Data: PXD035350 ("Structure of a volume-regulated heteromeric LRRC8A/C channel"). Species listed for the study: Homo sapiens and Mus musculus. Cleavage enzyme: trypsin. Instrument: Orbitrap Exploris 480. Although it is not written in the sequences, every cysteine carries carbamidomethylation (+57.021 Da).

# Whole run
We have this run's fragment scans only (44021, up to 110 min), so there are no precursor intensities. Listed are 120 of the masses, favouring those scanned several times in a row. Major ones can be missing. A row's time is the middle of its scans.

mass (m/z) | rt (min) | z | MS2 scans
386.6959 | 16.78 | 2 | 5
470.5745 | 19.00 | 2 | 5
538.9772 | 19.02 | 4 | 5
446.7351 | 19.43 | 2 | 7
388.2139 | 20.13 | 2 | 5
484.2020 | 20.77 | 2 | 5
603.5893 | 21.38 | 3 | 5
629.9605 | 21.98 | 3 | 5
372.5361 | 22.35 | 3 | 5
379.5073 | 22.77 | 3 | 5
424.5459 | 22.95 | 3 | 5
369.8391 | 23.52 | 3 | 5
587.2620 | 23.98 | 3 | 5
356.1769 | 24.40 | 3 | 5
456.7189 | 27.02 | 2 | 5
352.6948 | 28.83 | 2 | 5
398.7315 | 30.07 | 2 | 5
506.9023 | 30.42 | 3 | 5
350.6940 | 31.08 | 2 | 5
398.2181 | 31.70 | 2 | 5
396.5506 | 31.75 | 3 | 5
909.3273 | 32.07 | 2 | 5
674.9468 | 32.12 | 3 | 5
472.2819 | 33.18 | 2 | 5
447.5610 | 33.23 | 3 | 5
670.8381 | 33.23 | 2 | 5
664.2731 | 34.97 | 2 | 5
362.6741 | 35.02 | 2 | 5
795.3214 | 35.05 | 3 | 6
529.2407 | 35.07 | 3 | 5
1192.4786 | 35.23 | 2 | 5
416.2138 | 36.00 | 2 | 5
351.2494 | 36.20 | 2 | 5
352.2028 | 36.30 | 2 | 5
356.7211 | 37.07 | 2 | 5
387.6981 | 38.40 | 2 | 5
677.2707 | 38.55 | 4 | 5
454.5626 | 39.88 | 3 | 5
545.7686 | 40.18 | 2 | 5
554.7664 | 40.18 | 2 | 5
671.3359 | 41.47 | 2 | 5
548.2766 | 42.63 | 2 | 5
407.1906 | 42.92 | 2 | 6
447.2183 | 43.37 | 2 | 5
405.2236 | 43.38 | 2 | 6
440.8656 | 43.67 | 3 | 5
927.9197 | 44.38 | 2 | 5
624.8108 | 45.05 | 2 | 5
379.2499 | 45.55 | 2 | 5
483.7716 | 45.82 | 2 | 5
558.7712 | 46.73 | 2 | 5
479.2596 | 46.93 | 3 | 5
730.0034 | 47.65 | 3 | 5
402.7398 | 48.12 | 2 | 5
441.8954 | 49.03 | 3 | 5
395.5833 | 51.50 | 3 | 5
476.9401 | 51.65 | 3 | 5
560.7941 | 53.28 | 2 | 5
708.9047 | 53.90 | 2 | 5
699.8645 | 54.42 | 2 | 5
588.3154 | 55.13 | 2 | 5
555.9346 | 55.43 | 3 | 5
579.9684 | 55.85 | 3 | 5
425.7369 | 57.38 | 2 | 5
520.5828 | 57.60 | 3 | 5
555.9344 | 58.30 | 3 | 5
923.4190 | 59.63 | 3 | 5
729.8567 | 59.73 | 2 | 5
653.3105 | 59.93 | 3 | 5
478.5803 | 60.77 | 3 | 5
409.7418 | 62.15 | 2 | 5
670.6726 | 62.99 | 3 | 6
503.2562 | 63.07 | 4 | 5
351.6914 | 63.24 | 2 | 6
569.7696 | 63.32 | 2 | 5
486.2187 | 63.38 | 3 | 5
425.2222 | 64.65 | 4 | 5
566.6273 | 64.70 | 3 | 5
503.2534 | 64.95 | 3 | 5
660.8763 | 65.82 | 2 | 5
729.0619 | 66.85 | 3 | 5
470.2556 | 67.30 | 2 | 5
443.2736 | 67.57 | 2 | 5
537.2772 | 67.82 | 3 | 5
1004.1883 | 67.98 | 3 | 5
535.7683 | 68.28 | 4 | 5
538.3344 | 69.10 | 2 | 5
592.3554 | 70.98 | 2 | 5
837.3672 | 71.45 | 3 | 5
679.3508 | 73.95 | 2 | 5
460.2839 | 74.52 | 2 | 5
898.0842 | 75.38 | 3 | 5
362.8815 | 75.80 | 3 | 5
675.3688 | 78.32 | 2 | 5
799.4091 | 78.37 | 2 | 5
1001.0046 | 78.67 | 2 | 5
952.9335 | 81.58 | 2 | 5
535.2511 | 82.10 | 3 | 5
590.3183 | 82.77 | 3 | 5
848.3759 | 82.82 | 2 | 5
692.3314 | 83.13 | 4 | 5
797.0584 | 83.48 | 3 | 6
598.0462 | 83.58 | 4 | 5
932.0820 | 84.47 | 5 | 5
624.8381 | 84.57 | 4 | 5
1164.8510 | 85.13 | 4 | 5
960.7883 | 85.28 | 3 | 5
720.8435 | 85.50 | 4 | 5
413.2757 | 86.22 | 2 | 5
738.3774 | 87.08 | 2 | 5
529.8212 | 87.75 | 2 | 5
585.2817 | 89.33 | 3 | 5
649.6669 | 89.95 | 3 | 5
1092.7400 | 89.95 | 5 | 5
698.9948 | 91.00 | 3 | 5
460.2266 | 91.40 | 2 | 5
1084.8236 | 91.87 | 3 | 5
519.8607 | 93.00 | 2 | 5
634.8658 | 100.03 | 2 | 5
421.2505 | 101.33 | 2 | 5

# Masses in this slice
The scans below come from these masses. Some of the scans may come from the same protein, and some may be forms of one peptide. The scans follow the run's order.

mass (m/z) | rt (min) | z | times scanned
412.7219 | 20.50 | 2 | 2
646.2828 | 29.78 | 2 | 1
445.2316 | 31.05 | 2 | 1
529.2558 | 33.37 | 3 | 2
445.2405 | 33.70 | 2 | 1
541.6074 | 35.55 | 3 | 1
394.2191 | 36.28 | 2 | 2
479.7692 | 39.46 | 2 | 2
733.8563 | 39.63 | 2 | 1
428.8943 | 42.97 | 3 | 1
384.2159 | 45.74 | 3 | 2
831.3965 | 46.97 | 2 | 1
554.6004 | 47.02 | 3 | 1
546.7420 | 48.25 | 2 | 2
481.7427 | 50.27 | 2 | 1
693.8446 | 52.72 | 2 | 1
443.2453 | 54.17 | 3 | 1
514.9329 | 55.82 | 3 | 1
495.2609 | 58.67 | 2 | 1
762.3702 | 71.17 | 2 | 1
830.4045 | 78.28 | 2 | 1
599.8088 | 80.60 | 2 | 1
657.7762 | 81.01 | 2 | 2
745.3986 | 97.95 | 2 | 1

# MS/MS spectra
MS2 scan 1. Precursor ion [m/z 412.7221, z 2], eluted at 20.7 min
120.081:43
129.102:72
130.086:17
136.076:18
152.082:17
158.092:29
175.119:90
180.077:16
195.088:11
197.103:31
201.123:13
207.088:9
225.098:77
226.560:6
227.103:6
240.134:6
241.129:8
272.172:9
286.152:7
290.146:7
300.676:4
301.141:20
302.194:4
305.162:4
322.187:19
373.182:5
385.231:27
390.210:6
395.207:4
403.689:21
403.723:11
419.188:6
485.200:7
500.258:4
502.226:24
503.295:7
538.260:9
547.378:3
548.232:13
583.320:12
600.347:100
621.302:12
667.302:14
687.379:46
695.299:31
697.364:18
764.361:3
Marked peaks: 175.12 y1 | 390.21 y3 | 503.30 y4 | 600.35 y5 | 300.68 y5(2+) | 687.38 y6 | 225.10 b2 | 158.09 y1-NH3 | 286.15 y2-NH3 | 373.18 y3-NH3 | 583.32 y5-NH3 | 207.09 b2-H2O | 197.10 a2 | 201.12 LS internal
Sequence: HSPLSQR
Chance of being right: 0.98
Competing matches: none
Protein: TANK-binding kinase 1-binding protein 1 (TBKBP1, A7MCY6)

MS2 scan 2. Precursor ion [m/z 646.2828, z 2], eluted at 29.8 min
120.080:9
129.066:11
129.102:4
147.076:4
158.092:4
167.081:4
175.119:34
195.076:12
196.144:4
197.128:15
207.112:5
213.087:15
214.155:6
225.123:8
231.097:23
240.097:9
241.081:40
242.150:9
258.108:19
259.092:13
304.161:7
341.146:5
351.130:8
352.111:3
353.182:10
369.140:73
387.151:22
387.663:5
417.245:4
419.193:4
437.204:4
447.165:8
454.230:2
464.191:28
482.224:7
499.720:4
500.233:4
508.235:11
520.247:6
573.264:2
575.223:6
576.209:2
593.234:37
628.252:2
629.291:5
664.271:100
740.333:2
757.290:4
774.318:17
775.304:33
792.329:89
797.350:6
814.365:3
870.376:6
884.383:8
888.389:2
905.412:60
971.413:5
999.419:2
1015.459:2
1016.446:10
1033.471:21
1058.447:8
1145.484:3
Marked peaks: 175.12 y1 | 304.16 y2 | 464.19 y3 | 593.23 y4 | 664.27 y5 | 792.33 y6 | 905.41 y7 | 1033.47 y8 | 259.09 b2 | 387.15 b3 | 500.23 b4 | 158.09 y1-NH3 | 447.17 y3-NH3 | 575.22 y4-H2O | 576.21 y4-NH3 | 774.32 y6-H2O | 775.30 y6-NH3 | 387.66 y6-H2O(2+) | 888.39 y7-NH3 | 1015.46 y8-H2O | 1016.45 y8-NH3 | 508.24 y8-H2O(2+) | 1145.48 y9-NH3 | 241.08 b2-H2O | 369.14 b3-H2O | 482.22 b4-H2O | 231.10 a2 | 214.16 QL-CO internal | 240.10 EQ-H2O internal | 242.15 QL internal | 258.11 EQ internal
Sequence: EEQLQAECER
Chance of being right: 0.99
Competing matches: none
Protein: TANK-binding kinase 1-binding protein 1 (TBKBP1, A7MCY6)

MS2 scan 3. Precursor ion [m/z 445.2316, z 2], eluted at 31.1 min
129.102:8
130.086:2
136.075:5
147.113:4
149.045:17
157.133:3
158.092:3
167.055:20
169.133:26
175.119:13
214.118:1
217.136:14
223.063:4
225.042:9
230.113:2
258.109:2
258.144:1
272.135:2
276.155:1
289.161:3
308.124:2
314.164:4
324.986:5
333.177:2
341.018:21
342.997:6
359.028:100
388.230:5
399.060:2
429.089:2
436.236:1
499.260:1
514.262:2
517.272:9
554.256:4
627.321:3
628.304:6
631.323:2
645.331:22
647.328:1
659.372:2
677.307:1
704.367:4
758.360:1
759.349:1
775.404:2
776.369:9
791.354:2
Marked peaks: 175.12 y1 | 289.16 y2 | 388.23 y3 | 517.27 y4 | 645.33 y5 | 776.37 y6 | 158.09 y1-NH3 | 272.14 y2-NH3 | 499.26 y4-H2O | 627.32 y5-H2O | 628.30 y5-NH3 | 314.16 y5-H2O(2+) | 758.36 y6-H2O | 759.35 y6-NH3 | 217.14 a2
Sequence: LMQEVNR
Chance of being right: 0.99
Competing matches: none
Protein: Coiled-coil domain-containing protein 85B (CCDC85B, Q15834)

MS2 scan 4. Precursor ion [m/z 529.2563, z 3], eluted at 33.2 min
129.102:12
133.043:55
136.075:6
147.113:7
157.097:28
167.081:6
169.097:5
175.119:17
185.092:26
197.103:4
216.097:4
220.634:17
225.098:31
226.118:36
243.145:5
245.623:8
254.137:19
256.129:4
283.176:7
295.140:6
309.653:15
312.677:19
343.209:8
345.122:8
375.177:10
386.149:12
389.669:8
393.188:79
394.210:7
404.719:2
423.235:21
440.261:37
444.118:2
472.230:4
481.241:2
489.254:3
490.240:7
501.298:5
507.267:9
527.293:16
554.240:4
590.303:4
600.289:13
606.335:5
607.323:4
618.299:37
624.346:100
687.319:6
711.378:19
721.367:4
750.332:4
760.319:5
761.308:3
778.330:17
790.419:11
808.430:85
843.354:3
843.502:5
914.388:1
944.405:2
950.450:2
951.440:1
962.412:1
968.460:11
Marked peaks: 175.12 y1 | 343.21 y3 | 440.26 y4 | 220.63 y4(2+) | 527.29 y5 | 624.35 y6 | 312.68 y6(2+) | 711.38 y7 | 808.43 y8 | 404.72 y8(2+) | 968.46 y9 | 225.10 b2 | 393.19 b4 | 490.24 b5 | 245.62 b5(2+) | 618.30 b6 | 309.65 b6(2+) | 778.33 b7 | 389.67 b7(2+) | 962.41 b9 | 423.24 y4-NH3 | 606.34 y6-H2O | 607.32 y6-NH3 | 790.42 y8-H2O | 950.45 y9-H2O | 951.44 y9-NH3 | 375.18 b4-H2O | 472.23 b5-H2O | 600.29 b6-H2O | 760.32 b7-H2O | 761.31 b7-NH3 | 944.41 b9-H2O | 197.10 a2 | 590.30 a6 | 750.33 a7 | 157.10 SP-CO internal | 167.08 SP-H2O internal | 169.10 PA internal | 185.09 SP internal | 226.12 PQ internal | 256.13 SPA internal | 345.12 CPS internal | 386.15 PQC internal | 394.21 PAPQ internal | 554.24 PAPQC internal | 133.04 imm C(cam)
Sequence: HSPAPQCPSPSPPAR
Chance of being right: 0.99
Competing matches: none
Protein: TANK-binding kinase 1-binding protein 1 (TBKBP1, A7MCY6)

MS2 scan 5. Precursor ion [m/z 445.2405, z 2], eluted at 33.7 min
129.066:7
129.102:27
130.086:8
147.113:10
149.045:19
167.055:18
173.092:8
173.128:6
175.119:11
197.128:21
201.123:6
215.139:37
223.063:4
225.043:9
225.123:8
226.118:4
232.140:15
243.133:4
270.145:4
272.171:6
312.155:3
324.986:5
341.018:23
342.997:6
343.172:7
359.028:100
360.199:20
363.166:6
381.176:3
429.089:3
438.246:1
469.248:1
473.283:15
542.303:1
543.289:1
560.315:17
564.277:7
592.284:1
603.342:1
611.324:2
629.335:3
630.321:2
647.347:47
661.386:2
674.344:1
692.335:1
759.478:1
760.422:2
Marked peaks: 175.12 y1 | 232.14 y2 | 360.20 y3 | 473.28 y4 | 560.32 y5 | 647.35 y6 | 243.13 b2 | 343.17 y3-NH3 | 542.30 y5-H2O | 543.29 y5-NH3 | 629.34 y6-H2O | 630.32 y6-NH3 | 225.12 b2-H2O | 312.16 b3-H2O | 215.14 a2
Sequence: ELSSLQGR
Chance of being right: 0.99
Competing matches: none
Protein: TANK-binding kinase 1-binding protein 1 (TBKBP1, A7MCY6)

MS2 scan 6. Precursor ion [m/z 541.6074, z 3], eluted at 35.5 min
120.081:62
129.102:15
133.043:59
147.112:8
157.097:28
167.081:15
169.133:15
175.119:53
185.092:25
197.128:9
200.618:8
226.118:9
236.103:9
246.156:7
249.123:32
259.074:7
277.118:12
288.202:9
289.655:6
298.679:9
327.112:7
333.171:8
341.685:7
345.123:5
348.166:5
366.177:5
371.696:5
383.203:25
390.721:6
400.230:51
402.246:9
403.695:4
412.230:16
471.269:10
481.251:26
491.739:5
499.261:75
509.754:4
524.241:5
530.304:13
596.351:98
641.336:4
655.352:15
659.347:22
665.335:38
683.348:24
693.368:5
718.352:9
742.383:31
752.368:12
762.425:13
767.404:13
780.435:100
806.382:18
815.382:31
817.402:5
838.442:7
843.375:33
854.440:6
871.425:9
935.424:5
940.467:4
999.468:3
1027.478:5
Marked peaks: 175.12 y1 | 400.23 y3 | 200.62 y3(2+) | 596.35 y5 | 298.68 y5(2+) | 780.44 y7 | 390.72 y7(2+) | 940.47 y8 | 412.23 b4 | 499.26 b5 | 683.35 b7 | 843.38 b8 | 383.20 y3-NH3 | 762.43 y7-H2O | 481.25 b5-H2O | 289.66 b6-H2O(2+) | 665.34 b7-H2O | 333.17 b7-H2O(2+) | 471.27 a5 | 655.35 a7 | 815.38 a8 | 157.10 SP-CO internal | 167.08 SP-H2O internal | 169.13 PV-CO internal | 185.09 SP internal | 197.13 PV internal | 226.12 PQ internal | 327.11 PSC-H2O internal | 345.12 PSC internal | 133.04 imm C(cam)
Sequence: RSPASPSCPSPVPQR
Chance of being right: 0.99
Competing matches: none
Protein: TANK-binding kinase 1-binding protein 1 (TBKBP1, A7MCY6)
Further peaks fit a co-eluting peptide: FEM[+15.9949]EQNLR (2+), giving 277.12 b2 | 288.20 y2 | 402.25 y3 | 530.30 y4 | 659.35 y5 | 806.38 y6 | 935.42 y7

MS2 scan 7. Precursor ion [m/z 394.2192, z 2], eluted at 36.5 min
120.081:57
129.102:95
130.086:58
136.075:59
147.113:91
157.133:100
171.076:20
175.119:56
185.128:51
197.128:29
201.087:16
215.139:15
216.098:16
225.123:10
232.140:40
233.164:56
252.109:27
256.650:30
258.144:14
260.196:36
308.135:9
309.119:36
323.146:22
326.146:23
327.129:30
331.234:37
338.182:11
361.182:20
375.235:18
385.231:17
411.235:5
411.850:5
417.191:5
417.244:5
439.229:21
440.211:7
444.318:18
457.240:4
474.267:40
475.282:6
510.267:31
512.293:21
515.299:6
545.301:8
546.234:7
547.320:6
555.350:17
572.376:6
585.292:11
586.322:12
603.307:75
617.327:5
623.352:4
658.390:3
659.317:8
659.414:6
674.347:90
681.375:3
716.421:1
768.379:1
Marked peaks: 175.12 y1 | 232.14 y2 | 361.18 y3 | 474.27 y4 | 603.31 y5 | 674.35 y6 | 185.13 b2 | 457.24 y4-NH3 | 157.13 a2
Sequence: LAELEGR
Chance of being right: 0.98
Competing matches: none
Protein: Coiled-coil domain-containing protein 85B (CCDC85B, Q15834) (or a close relative)

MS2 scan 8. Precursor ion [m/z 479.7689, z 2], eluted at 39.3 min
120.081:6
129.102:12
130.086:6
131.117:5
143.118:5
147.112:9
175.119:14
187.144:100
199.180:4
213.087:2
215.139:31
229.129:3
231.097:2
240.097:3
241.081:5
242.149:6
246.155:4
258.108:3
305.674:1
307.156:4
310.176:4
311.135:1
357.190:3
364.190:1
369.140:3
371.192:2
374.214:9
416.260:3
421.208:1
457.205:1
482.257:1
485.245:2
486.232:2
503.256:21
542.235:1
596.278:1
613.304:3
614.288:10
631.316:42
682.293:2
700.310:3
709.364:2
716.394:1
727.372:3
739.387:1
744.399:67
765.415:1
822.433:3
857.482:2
Marked peaks: 175.12 y1 | 246.16 y2 | 374.21 y3 | 503.26 y4 | 631.32 y5 | 744.40 y6 | 857.48 y7 | 215.14 b2 | 229.13 y2-NH3 | 357.19 y3-NH3 | 485.25 y4-H2O | 486.23 y4-NH3 | 613.30 y5-H2O | 614.29 y5-NH3 | 307.16 y5-H2O(2+) | 727.37 y6-NH3 | 364.19 y6-NH3(2+) | 187.14 a2 | 240.10 QE-H2O internal | 242.15 LQ internal | 258.11 QE internal | 371.19 LQE internal | 457.21 QEQA internal
Sequence: TLLQEQAR
Chance of being right: 0.99
Competing matches: none
Protein: TANK-binding kinase 1-binding protein 1 (TBKBP1, A7MCY6)

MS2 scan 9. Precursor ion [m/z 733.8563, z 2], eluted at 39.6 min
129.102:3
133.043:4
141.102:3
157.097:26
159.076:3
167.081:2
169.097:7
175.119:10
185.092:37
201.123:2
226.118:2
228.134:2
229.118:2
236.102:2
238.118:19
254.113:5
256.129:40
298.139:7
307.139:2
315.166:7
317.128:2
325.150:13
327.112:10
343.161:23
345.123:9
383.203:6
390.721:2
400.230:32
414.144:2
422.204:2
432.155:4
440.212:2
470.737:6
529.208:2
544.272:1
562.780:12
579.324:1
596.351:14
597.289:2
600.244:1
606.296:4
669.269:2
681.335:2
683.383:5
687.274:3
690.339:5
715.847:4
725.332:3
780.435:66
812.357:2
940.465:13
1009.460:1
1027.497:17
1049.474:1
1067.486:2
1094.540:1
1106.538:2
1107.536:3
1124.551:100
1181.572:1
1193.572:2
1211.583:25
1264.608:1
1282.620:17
Compared with scan 6, this peptide measures about 156.10 Da lighter. Shared peaks include that scan's y1, y3, y5, y7, y7(2+) and y8. Shifted by that mass: scan 6's b4 to 256.13 (b3 here), b5 to 343.16 (b4 here), b8 to 687.27 (b7 here).
Marked peaks: 175.12 y1 | 400.23 y3 | 596.35 y5 | 683.38 y6 | 780.44 y7 | 390.72 y7(2+) | 940.47 y8 | 470.74 y8(2+) | 1027.50 y9 | 1124.55 y10 | 562.78 y10(2+) | 1211.58 y11 | 606.30 y11(2+) | 1282.62 y12 | 690.34 y13(2+) | 185.09 b2 | 256.13 b3 | 343.16 b4 | 440.21 b5 | 687.27 b7 | 1067.49 b11 | 383.20 y3-NH3 | 579.32 y5-NH3 | 1106.54 y10-H2O | 1193.57 y11-H2O | 597.29 y11-H2O(2+) | 1264.61 y12-H2O | 681.34 y13-H2O(2+) | 167.08 b2-H2O | 238.12 b3-H2O | 325.15 b4-H2O | 422.20 b5-H2O | 669.27 b7-H2O | 1049.47 b11-H2O | 157.10 a2 | 228.13 a3 | 315.17 a4 | 141.10 PA-CO internal | 159.08 AS internal | 169.10 PA internal | 226.12 PQ internal | 327.11 PSC-H2O internal | 345.12 PSC internal | 432.16 SPSC internal | 529.21 PSCPS internal | 600.24 PASPSC internal | 133.04 imm C(cam)
Sequence: SPASPSCPSPVPQR
Chance of being right: 0.99
Competing matches: none
Protein: TANK-binding kinase 1-binding protein 1 (TBKBP1, A7MCY6)

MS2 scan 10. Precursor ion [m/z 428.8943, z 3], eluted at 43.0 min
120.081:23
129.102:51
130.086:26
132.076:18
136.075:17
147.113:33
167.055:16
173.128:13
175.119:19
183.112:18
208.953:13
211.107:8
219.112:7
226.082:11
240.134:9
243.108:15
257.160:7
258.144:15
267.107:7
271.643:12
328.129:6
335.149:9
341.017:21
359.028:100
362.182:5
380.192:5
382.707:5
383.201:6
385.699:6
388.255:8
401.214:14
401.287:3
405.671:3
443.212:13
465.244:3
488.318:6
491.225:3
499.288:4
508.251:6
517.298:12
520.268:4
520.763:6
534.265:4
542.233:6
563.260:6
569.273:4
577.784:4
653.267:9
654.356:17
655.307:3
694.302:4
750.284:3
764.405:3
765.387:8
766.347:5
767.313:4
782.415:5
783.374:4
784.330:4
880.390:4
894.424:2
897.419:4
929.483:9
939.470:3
Marked peaks: 147.11 y1 | 388.26 y3 | 517.30 y4 | 654.36 y5 | 782.42 y6 | 929.48 y7 | 465.24 y7(2+) | 897.42 b7 | 129.10 y1-H2O | 130.09 y1-NH3 | 257.16 y2-H2O | 258.14 y2-NH3 | 499.29 y4-H2O | 764.41 y6-H2O | 765.39 y6-NH3 | 382.71 y6-H2O(2+) | 383.20 y6-NH3(2+) | 520.27 y8-H2O(2+) | 520.76 y8-NH3(2+) | 577.78 y9-NH3(2+) | 211.11 b2-NH3 | 880.39 b7-NH3 | 362.18 HEL-H2O internal | 380.19 HEL internal | 508.25 QHEL internal | 542.23 FQHE internal | 120.08 imm F
Sequence: LNQFQHELQK
Chance of being right: 0.99
Competing matches: none
Protein: TANK-binding kinase 1-binding protein 1 (TBKBP1, A7MCY6)

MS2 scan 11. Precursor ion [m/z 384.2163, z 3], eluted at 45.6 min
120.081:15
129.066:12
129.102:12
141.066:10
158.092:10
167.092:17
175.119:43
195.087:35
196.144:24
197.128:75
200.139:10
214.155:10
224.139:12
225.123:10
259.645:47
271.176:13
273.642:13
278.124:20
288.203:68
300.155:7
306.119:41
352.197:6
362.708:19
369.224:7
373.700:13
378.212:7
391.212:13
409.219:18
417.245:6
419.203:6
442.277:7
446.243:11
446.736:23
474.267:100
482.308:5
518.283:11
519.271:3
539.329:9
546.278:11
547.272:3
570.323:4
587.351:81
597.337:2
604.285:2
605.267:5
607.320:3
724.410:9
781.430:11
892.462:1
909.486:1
Marked peaks: 175.12 y1 | 288.20 y2 | 417.25 y3 | 474.27 y4 | 587.35 y5 | 724.41 y6 | 362.71 y6(2+) | 781.43 y7 | 909.49 y8 | 158.09 y1-NH3 | 271.18 y2-NH3 | 570.32 y5-NH3 | 892.46 y8-NH3 | 446.24 y8-H2O(2+) | 446.74 y8-NH3(2+) | 224.14 b2-H2O | 225.12 b2-NH3 | 352.20 b3-H2O | 409.22 b4-H2O | 546.28 b5-H2O | 273.64 b5-H2O(2+) | 214.16 a2 | 378.21 parent-H2O(3+) | 167.09 GH-CO internal | 195.09 GH internal | 300.16 LGE internal
Sequence: QLQGHLGEIR
Chance of being right: 0.99
Competing matches: none
Protein: Coiled-coil domain-containing protein 85B (CCDC85B, Q15834)

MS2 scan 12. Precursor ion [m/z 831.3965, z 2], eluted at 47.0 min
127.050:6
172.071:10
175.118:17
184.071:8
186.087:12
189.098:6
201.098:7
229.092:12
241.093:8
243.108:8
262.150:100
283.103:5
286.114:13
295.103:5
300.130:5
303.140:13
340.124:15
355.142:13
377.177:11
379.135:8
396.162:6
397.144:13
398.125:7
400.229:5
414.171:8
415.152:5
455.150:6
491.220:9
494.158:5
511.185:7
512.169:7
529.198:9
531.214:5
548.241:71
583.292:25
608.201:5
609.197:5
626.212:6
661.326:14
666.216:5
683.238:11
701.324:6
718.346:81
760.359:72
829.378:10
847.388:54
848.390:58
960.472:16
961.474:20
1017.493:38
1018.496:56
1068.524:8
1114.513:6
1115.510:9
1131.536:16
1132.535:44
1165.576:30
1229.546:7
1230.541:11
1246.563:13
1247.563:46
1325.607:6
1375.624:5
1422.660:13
Marked peaks: 175.12 y1 | 400.23 y3 | 1068.52 y9 | 1165.58 y10 | 583.29 y10(2+) | 1325.61 y11 | 1422.66 y12 | 760.36 y13(2+)
Sequence: AAPPCPPCQSPVPQR
Chance of being right: 0.99
Competing matches: none
Protein: TANK-binding kinase 1-binding protein 1 (TBKBP1, A7MCY6)
Further peaks fit a co-eluting peptide: GGGGGQDNGLEGLGNDSR (2+), giving 172.07 b3 | 229.09 b4 | 262.15 y2 | 286.11 b5 | 377.18 y3 | 414.17 b6 | 491.22 y4 | 529.20 b7 | 548.24 y5 | 661.33 y6 | 718.35 y7 | 847.39 y8 | 960.47 y9 | 1017.49 y10 | 1131.54 y11 | 1246.56 y12

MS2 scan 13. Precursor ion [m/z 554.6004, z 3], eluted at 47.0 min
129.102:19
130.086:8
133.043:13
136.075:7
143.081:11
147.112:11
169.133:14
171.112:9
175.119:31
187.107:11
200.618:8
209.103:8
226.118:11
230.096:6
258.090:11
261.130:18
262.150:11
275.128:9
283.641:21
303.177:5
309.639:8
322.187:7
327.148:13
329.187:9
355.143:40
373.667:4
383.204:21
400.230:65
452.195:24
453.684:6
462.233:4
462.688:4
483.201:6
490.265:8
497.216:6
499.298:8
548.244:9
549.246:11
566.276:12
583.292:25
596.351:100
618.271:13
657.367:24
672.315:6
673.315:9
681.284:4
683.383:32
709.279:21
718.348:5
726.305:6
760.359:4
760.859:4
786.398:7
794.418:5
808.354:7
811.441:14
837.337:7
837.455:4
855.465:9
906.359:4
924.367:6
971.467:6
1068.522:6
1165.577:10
The same neutral mass as scan 12, in a different charge state and at about the same time. Shared peaks include that scan's y1, y3, y9, y10, y10(2+) and y13(2+).
Marked peaks: 175.12 y1 | 303.18 y2 | 400.23 y3 | 200.62 y3(2+) | 499.30 y4 | 596.35 y5 | 683.38 y6 | 811.44 y7 | 971.47 y8 | 1068.52 y9 | 1165.58 y10 | 583.29 y10(2+) | 760.36 y13(2+) | 143.08 b2 | 497.22 b5 | 383.20 y3-NH3 | 794.42 y7-NH3 | 673.32 b7-H2O | 226.12 PQ internal | 230.10 PC-CO internal | 258.09 PC internal | 355.14 PPC internal | 452.20 PPCP internal | 483.20 PPCQ internal | 549.25 PPCPP internal | 709.28 PPCPPC internal | 133.04 imm C(cam) | 760.86 y13(2+) M+1
Sequence: AAPPCPPCQSPVPQR
Chance of being right: 0.99
Competing matches: none
Protein: TANK-binding kinase 1-binding protein 1 (TBKBP1, A7MCY6)

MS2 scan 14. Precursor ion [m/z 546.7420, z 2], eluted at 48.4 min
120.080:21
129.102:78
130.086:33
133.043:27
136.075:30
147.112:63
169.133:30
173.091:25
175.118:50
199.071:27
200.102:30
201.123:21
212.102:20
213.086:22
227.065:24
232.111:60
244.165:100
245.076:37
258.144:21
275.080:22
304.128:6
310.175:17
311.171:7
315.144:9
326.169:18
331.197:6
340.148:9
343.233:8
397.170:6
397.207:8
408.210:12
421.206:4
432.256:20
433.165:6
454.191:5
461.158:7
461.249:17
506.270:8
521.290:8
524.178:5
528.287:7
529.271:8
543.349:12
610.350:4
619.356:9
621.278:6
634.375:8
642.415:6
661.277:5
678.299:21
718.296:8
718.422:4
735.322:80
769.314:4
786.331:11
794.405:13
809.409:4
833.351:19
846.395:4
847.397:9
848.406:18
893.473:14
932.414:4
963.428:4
Marked peaks: 147.11 y1 | 461.25 y3 | 621.28 y4 | 678.30 y5 | 735.32 y6 | 848.41 y7 | 963.43 y8 | 245.08 b2 | 129.10 y1-H2O | 130.09 y1-NH3 | 258.14 y2-NH3 | 661.28 y5-NH3 | 718.30 y6-NH3 | 227.07 b2-H2O | 340.15 b3-H2O | 397.17 b4-H2O | 454.19 b5-H2O | 275.08 GGC internal | 461.16 GGCW internal | 133.04 imm C(cam)
Sequence: EDLGGCWQK
Chance of being right: 0.99
Competing matches: none
Protein: Coiled-coil domain-containing protein 85B (CCDC85B, Q15834)

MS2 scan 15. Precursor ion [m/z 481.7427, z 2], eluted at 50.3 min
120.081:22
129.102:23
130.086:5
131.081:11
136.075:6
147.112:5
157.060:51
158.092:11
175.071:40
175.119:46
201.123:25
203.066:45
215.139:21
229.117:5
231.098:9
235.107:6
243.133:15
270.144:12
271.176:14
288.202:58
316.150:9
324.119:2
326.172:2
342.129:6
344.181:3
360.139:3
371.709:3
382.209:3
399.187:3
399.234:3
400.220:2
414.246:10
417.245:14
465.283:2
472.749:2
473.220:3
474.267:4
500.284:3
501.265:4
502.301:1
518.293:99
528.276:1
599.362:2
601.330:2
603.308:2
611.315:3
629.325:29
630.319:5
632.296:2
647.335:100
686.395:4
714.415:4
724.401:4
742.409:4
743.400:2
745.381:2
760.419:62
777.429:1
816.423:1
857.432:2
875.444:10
Marked peaks: 175.12 y1 | 288.20 y2 | 417.25 y3 | 518.29 y4 | 647.34 y5 | 760.42 y6 | 875.44 y7 | 203.07 b2 | 316.15 b3 | 158.09 y1-NH3 | 271.18 y2-NH3 | 399.23 y3-H2O | 400.22 y3-NH3 | 500.28 y4-H2O | 501.27 y4-NH3 | 629.33 y5-H2O | 742.41 y6-H2O | 371.71 y6-H2O(2+) | 857.43 y7-H2O | 175.07 a2 | 201.12 DL-CO internal | 215.14 LE-CO internal | 229.12 DL internal | 231.10 ET internal | 243.13 LE internal | 326.17 LET-H2O internal | 342.13 ETE-H2O internal | 344.18 LET internal | 360.14 ETE internal | 473.22 LETE internal
Sequence: SDLETELR
Chance of being right: 0.99
Competing matches: none
Protein: TANK-binding kinase 1-binding protein 1 (TBKBP1, A7MCY6)

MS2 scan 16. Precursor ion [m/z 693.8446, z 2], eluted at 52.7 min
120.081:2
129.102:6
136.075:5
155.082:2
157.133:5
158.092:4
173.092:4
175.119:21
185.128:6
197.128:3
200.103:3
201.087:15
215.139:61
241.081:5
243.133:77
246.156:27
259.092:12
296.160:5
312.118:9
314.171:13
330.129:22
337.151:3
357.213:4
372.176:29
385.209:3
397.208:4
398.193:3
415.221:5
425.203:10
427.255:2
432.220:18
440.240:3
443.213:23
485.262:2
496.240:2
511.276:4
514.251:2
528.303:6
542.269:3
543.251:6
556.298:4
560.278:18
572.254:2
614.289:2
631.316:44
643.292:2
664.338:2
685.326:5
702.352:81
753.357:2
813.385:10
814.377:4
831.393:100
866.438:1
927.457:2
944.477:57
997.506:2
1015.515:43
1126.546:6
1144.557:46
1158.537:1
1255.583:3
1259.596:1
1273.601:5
Marked peaks: 175.12 y1 | 246.16 y2 | 432.22 y4 | 560.28 y5 | 631.32 y6 | 702.35 y7 | 831.39 y8 | 944.48 y9 | 1015.52 y10 | 1144.56 y11 | 1273.60 y12 | 243.13 b2 | 372.18 b3 | 443.21 b4 | 556.30 b5 | 158.09 y1-NH3 | 542.27 y5-H2O | 543.25 y5-NH3 | 614.29 y6-NH3 | 813.39 y8-H2O | 927.46 y9-NH3 | 997.51 y10-H2O | 1126.55 y11-H2O | 1255.58 y12-H2O | 425.20 b4-H2O | 215.14 a2 | 415.22 a4 | 528.30 a5 | 685.33 parent-NH3(2+) | 157.13 AL-CO internal | 173.09 EA-CO internal | 185.13 AL internal | 200.10 AQ internal | 201.09 EA internal | 241.08 EE-H2O internal | 259.09 EE internal | 296.16 EAL-H2O internal | 312.12 EEA-H2O internal | 314.17 EAL internal | 330.13 EEA internal | 385.21 ALEA internal
Sequence: LEEALEAAQGEAR
Chance of being right: 0.99
Competing matches: none
Protein: TANK-binding kinase 1-binding protein 1 (TBKBP1, A7MCY6)

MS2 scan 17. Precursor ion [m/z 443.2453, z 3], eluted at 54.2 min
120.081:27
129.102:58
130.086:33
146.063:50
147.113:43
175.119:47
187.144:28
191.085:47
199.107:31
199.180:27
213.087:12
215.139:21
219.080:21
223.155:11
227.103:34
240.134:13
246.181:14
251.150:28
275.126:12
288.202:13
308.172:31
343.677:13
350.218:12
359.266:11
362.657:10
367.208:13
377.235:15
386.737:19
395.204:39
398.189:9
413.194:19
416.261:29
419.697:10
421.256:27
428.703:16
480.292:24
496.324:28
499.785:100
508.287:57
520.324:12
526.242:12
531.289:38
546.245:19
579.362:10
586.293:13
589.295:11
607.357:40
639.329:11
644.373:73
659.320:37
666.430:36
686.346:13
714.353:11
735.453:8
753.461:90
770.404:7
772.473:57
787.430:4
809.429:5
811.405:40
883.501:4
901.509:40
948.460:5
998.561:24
Marked peaks: 175.12 y1 | 288.20 y2 | 416.26 y3 | 531.29 y4 | 644.37 y5 | 772.47 y6 | 386.74 y6(2+) | 901.51 y7 | 998.56 y8 | 499.79 y8(2+) | 215.14 b2 | 883.50 y7-H2O | 187.14 a2
Sequence: ITDPEKLDQIR
Chance of being right: 0.99
Competing matches: none
Protein: T-complex protein 1 subunit alpha (TCP1, P17987)

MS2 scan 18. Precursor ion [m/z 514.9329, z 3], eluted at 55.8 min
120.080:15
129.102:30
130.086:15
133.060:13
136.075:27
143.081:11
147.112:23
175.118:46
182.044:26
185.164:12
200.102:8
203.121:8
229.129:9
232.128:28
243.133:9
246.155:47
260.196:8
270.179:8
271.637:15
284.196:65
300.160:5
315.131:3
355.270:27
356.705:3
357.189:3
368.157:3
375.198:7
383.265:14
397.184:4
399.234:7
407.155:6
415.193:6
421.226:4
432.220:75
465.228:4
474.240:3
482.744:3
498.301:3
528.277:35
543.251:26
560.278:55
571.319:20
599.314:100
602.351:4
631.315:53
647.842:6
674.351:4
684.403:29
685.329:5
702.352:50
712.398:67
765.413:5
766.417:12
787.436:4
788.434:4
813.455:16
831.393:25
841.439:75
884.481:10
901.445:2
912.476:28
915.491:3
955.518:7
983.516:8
Against scan 16, this peptide measures about 156.10 Da heavier. Shared peaks include that scan's y1, y2, y4, y5, y6, y7 and y8. Moved by the same mass: scan 16's b2 to 399.23 (b3 here), b3 to 528.28 (b4 here), b4 to 599.31 (b5 here), b5 to 712.40 (b6 here).
Marked peaks: 175.12 y1 | 246.16 y2 | 375.20 y3 | 432.22 y4 | 560.28 y5 | 631.32 y6 | 702.35 y7 | 831.39 y8 | 399.23 b3 | 528.28 b4 | 599.31 b5 | 300.16 b5(2+) | 712.40 b6 | 356.71 b6(2+) | 841.44 b7 | 421.23 b7(2+) | 912.48 b8 | 983.52 b9 | 229.13 y2-NH3 | 357.19 y3-H2O | 415.19 y4-NH3 | 543.25 y5-NH3 | 271.64 y5-H2O(2+) | 685.33 y7-NH3 | 571.32 a5 | 684.40 a6 | 884.48 a8 | 955.52 a9 | 143.08 AA internal | 200.10 AQ internal | 243.13 LE internal | 315.13 QGE internal
Sequence: RLEEALEAAQGEAR
Chance of being right: 0.99
Competing matches: none
Protein: TANK-binding kinase 1-binding protein 1 (TBKBP1, A7MCY6)

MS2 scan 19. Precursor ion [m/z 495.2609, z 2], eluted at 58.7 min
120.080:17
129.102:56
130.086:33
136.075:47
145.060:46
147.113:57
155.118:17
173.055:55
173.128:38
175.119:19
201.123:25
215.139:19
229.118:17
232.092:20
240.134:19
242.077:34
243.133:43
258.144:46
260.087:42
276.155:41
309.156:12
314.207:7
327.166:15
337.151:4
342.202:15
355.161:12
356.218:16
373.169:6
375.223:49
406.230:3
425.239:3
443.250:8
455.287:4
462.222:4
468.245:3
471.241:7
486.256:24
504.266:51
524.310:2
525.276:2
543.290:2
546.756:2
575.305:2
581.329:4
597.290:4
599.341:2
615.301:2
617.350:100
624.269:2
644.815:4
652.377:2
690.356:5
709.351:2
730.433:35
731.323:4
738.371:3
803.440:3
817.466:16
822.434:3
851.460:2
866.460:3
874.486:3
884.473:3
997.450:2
Marked peaks: 147.11 y1 | 276.16 y2 | 375.22 y3 | 504.27 y4 | 617.35 y5 | 730.43 y6 | 817.47 y7 | 874.49 y8 | 173.06 b2 | 260.09 b3 | 373.17 b4 | 486.26 b5 | 615.30 b6 | 129.10 y1-H2O | 130.09 y1-NH3 | 258.14 y2-H2O | 599.34 y5-H2O | 242.08 b3-H2O | 355.16 b4-H2O | 468.25 b5-H2O | 597.29 b6-H2O | 145.06 a2 | 232.09 a3 | 173.13 SL-CO internal | 201.12 SL internal | 215.14 LE-CO internal | 229.12 EV internal | 243.13 LE internal | 314.21 SLL internal | 342.20 LEV internal | 356.22 LLE internal | 443.25 SLLE internal | 455.29 LLEV internal | 471.24 LEVE internal
Sequence: DGSLLEVEK
Chance of being right: 0.99
Competing matches: none
Protein: TANK-binding kinase 1-binding protein 1 (TBKBP1, A7MCY6)

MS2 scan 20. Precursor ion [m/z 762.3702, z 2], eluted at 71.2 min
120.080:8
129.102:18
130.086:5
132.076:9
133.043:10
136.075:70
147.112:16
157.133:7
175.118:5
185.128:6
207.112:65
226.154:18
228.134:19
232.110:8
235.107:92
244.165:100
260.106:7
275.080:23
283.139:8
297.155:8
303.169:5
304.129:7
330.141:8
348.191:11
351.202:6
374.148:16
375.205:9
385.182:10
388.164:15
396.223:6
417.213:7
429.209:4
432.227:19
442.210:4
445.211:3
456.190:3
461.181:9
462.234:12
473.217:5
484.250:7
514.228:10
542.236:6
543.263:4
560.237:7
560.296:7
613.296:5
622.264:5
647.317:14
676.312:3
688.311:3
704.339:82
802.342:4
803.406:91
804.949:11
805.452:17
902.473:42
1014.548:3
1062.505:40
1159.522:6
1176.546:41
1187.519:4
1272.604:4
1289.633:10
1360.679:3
Marked peaks: 147.11 y1 | 244.17 y2 | 375.21 y3 | 432.23 y4 | 647.32 y6 | 704.34 y7 | 803.41 y8 | 902.47 y9 | 1062.51 y10 | 1176.55 y11 | 1289.63 y12 | 1360.68 y13 | 235.11 b2 | 348.19 b3 | 462.23 b4 | 622.26 b5 | 129.10 y1-H2O | 130.09 y1-NH3 | 226.15 y2-H2O | 543.26 y5-NH3 | 1159.52 y11-NH3 | 1272.60 y12-NH3 | 445.21 b4-NH3 | 207.11 a2 | 157.13 AL-CO internal | 185.13 AL internal | 228.13 LN internal | 232.11 CV-CO internal | 260.11 CV internal | 275.08 NC internal | 330.14 GSQG internal | 374.15 NCV internal | 388.16 LNC internal | 473.22 NCVV internal | 133.04 imm C(cam) | 136.08 imm Y
Sequence: YALNCVVGSQGMPK
Chance of being right: 0.99
Competing matches: none
Protein: T-complex protein 1 subunit alpha (TCP1, P17987)

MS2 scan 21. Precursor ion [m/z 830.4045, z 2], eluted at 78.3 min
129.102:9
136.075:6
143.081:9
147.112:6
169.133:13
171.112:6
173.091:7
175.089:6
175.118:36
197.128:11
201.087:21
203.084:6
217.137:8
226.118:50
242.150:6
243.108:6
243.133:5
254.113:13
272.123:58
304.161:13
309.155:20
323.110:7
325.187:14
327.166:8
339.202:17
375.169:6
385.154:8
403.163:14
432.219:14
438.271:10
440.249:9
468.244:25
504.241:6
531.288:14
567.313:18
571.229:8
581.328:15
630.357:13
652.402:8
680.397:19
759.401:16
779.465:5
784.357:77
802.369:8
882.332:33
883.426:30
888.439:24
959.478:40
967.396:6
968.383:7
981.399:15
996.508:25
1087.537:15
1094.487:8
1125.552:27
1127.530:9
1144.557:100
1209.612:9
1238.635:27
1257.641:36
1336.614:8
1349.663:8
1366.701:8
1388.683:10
Marked peaks: 175.12 y1 | 304.16 y2 | 432.22 y3 | 531.29 y4 | 630.36 y5 | 759.40 y6 | 888.44 y7 | 959.48 y8 | 1087.54 y9 | 1144.56 y10 | 1257.64 y11 | 1388.68 y12 | 201.09 b2 | 272.12 b3 | 403.16 b4 | 1127.53 y10-NH3 | 254.11 b3-H2O | 385.15 b4-H2O | 173.09 a2 | 375.17 a4 | 143.08 AA internal | 171.11 LG internal | 175.09 AM-CO internal | 203.08 AM internal
Sequence: EAAMLGQAEEVVQER
Chance of being right: 0.99
Competing matches: none
Protein: T-complex protein 1 subunit alpha (TCP1, P17987)

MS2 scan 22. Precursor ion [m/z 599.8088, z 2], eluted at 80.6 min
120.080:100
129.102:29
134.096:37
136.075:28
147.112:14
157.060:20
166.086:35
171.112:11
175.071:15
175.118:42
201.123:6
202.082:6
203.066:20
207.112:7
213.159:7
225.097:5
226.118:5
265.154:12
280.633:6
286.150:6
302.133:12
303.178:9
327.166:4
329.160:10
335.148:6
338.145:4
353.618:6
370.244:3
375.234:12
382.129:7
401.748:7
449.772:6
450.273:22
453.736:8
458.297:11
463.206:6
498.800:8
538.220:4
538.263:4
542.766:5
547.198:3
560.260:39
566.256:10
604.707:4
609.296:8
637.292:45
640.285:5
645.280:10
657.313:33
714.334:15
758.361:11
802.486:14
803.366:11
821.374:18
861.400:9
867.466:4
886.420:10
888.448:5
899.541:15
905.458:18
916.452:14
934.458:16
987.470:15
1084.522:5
Marked peaks: 166.09 y1 | 265.15 y2 | 171.11 b2 | 566.26 b5 | 637.29 b6 | 821.37 b8 | 934.46 b9 | 803.37 b8-H2O | 916.45 b9-H2O | 538.26 a5 | 609.30 a6 | 338.15 EHA internal | 120.08 imm F
Sequence: VAEEHAPSIVF
Chance of being right: 0.99
Competing matches: none
Protein: 26S proteasome regulatory subunit 4 (PSMC1, P62191)

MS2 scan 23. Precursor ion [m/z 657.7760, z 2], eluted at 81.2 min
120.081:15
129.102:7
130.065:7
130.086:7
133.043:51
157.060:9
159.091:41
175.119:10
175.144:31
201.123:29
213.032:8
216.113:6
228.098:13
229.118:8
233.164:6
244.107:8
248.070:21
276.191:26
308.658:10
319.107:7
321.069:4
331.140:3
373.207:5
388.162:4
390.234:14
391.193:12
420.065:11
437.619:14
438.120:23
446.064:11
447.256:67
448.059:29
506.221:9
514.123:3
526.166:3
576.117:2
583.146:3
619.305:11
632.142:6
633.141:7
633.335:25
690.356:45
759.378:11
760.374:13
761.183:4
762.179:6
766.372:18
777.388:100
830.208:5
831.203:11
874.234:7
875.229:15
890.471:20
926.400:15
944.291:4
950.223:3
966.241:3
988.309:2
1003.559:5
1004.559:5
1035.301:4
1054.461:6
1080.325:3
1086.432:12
Marked peaks: 175.12 y1 | 391.19 y3 | 506.22 y4 | 619.31 y5 | 766.37 y6 | 926.40 y7 | 1086.43 y8 | 229.12 b2 | 201.12 a2 | 120.08 imm F | 133.04 imm C(cam)
Sequence: DLCCFLDSER
Chance of being right: 0.99
Competing matches: none
Protein: Coiled-coil domain-containing protein 85B (CCDC85B, Q15834)

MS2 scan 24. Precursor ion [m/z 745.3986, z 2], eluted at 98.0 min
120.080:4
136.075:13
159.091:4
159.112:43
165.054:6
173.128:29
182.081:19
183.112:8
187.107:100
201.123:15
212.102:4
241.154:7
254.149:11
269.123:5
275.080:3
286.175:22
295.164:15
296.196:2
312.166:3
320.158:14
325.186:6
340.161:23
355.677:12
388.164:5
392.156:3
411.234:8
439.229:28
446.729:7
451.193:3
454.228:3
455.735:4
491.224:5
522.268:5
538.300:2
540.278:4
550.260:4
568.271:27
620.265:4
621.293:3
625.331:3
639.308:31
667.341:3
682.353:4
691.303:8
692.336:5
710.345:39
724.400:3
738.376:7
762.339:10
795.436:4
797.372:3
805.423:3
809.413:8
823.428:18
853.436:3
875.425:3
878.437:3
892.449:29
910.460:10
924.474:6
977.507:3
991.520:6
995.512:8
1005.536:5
Marked peaks: 182.08 y1 | 295.16 y2 | 187.11 b2 | 286.18 b3 | 625.33 b8 | 724.40 b9 | 853.44 b10 | 924.47 b11 | 995.51 b12 | 977.51 b12-H2O | 159.11 a2 | 212.10 PGG internal | 254.15 VPG internal | 269.12 PGGG internal | 296.20 VVP internal | 340.16 PGGGA internal | 439.23 PGGGAV internal | 136.08 imm Y
Sequence: SVVPGGGAVEAALSIY
Chance of being right: 0.99
Competing matches: none
Protein: T-complex protein 1 subunit alpha (TCP1, P17987)

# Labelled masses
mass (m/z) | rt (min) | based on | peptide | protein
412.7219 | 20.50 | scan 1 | HSPLSQR | TBKBP1
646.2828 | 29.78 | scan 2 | EEQLQAECER | TBKBP1
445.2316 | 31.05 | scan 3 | LMQEVNR | CCDC85B
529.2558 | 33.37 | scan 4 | HSPAPQCPSPSPPAR | TBKBP1
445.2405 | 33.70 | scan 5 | ELSSLQGR | TBKBP1
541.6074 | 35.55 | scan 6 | RSPASPSCPSPVPQR | TBKBP1
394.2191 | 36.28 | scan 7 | LAELEGR | CCDC85B (or a close relative)
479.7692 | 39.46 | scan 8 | TLLQEQAR | TBKBP1
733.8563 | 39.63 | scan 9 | SPASPSCPSPVPQR | TBKBP1
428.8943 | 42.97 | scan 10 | LNQFQHELQK | TBKBP1
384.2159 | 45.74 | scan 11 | QLQGHLGEIR | CCDC85B
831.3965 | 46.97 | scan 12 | AAPPCPPCQSPVPQR | TBKBP1
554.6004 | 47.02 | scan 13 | AAPPCPPCQSPVPQR | TBKBP1
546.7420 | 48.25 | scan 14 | EDLGGCWQK | CCDC85B
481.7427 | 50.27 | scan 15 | SDLETELR | TBKBP1
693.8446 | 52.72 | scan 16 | LEEALEAAQGEAR | TBKBP1
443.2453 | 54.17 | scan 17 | ITDPEKLDQIR | TCP1
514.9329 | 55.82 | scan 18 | RLEEALEAAQGEAR | TBKBP1
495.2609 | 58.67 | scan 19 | DGSLLEVEK | TBKBP1
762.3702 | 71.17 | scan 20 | YALNCVVGSQGMPK | TCP1
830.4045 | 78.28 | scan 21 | EAAMLGQAEEVVQER | TCP1
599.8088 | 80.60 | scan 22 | VAEEHAPSIVF | PSMC1
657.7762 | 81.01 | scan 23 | DLCCFLDSER | CCDC85B
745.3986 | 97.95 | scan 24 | SVVPGGGAVEAALSIY | TCP1

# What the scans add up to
- Scans 1, 2, 4, 5, 6, 8, 9, 10, 12, 13, 15, 16, 18 and 19: 13 peptides of TANK-binding kinase 1-binding protein 1 (TBKBP1, A7MCY6). These scans cover residues 95-103, 110-119, 142-149, 228-241, 247-256, 310-317, 321-328, 334-370 and 384-398 of its 615 residues.
- Scans 3, 7, 11, 14 and 23: 5 peptides of Coiled-coil domain-containing protein 85B (CCDC85B, Q15834). These scans cover residues 45-61, 79-88 and 111-126 of its 202 residues. 1 of the peptides could also come from a close relative.
- Scans 17, 20, 21 and 24: 4 peptides of T-complex protein 1 subunit alpha (TCP1, P17987). These scans cover residues 214-227, 254-264, 341-355 and 407-422 of its 556 residues.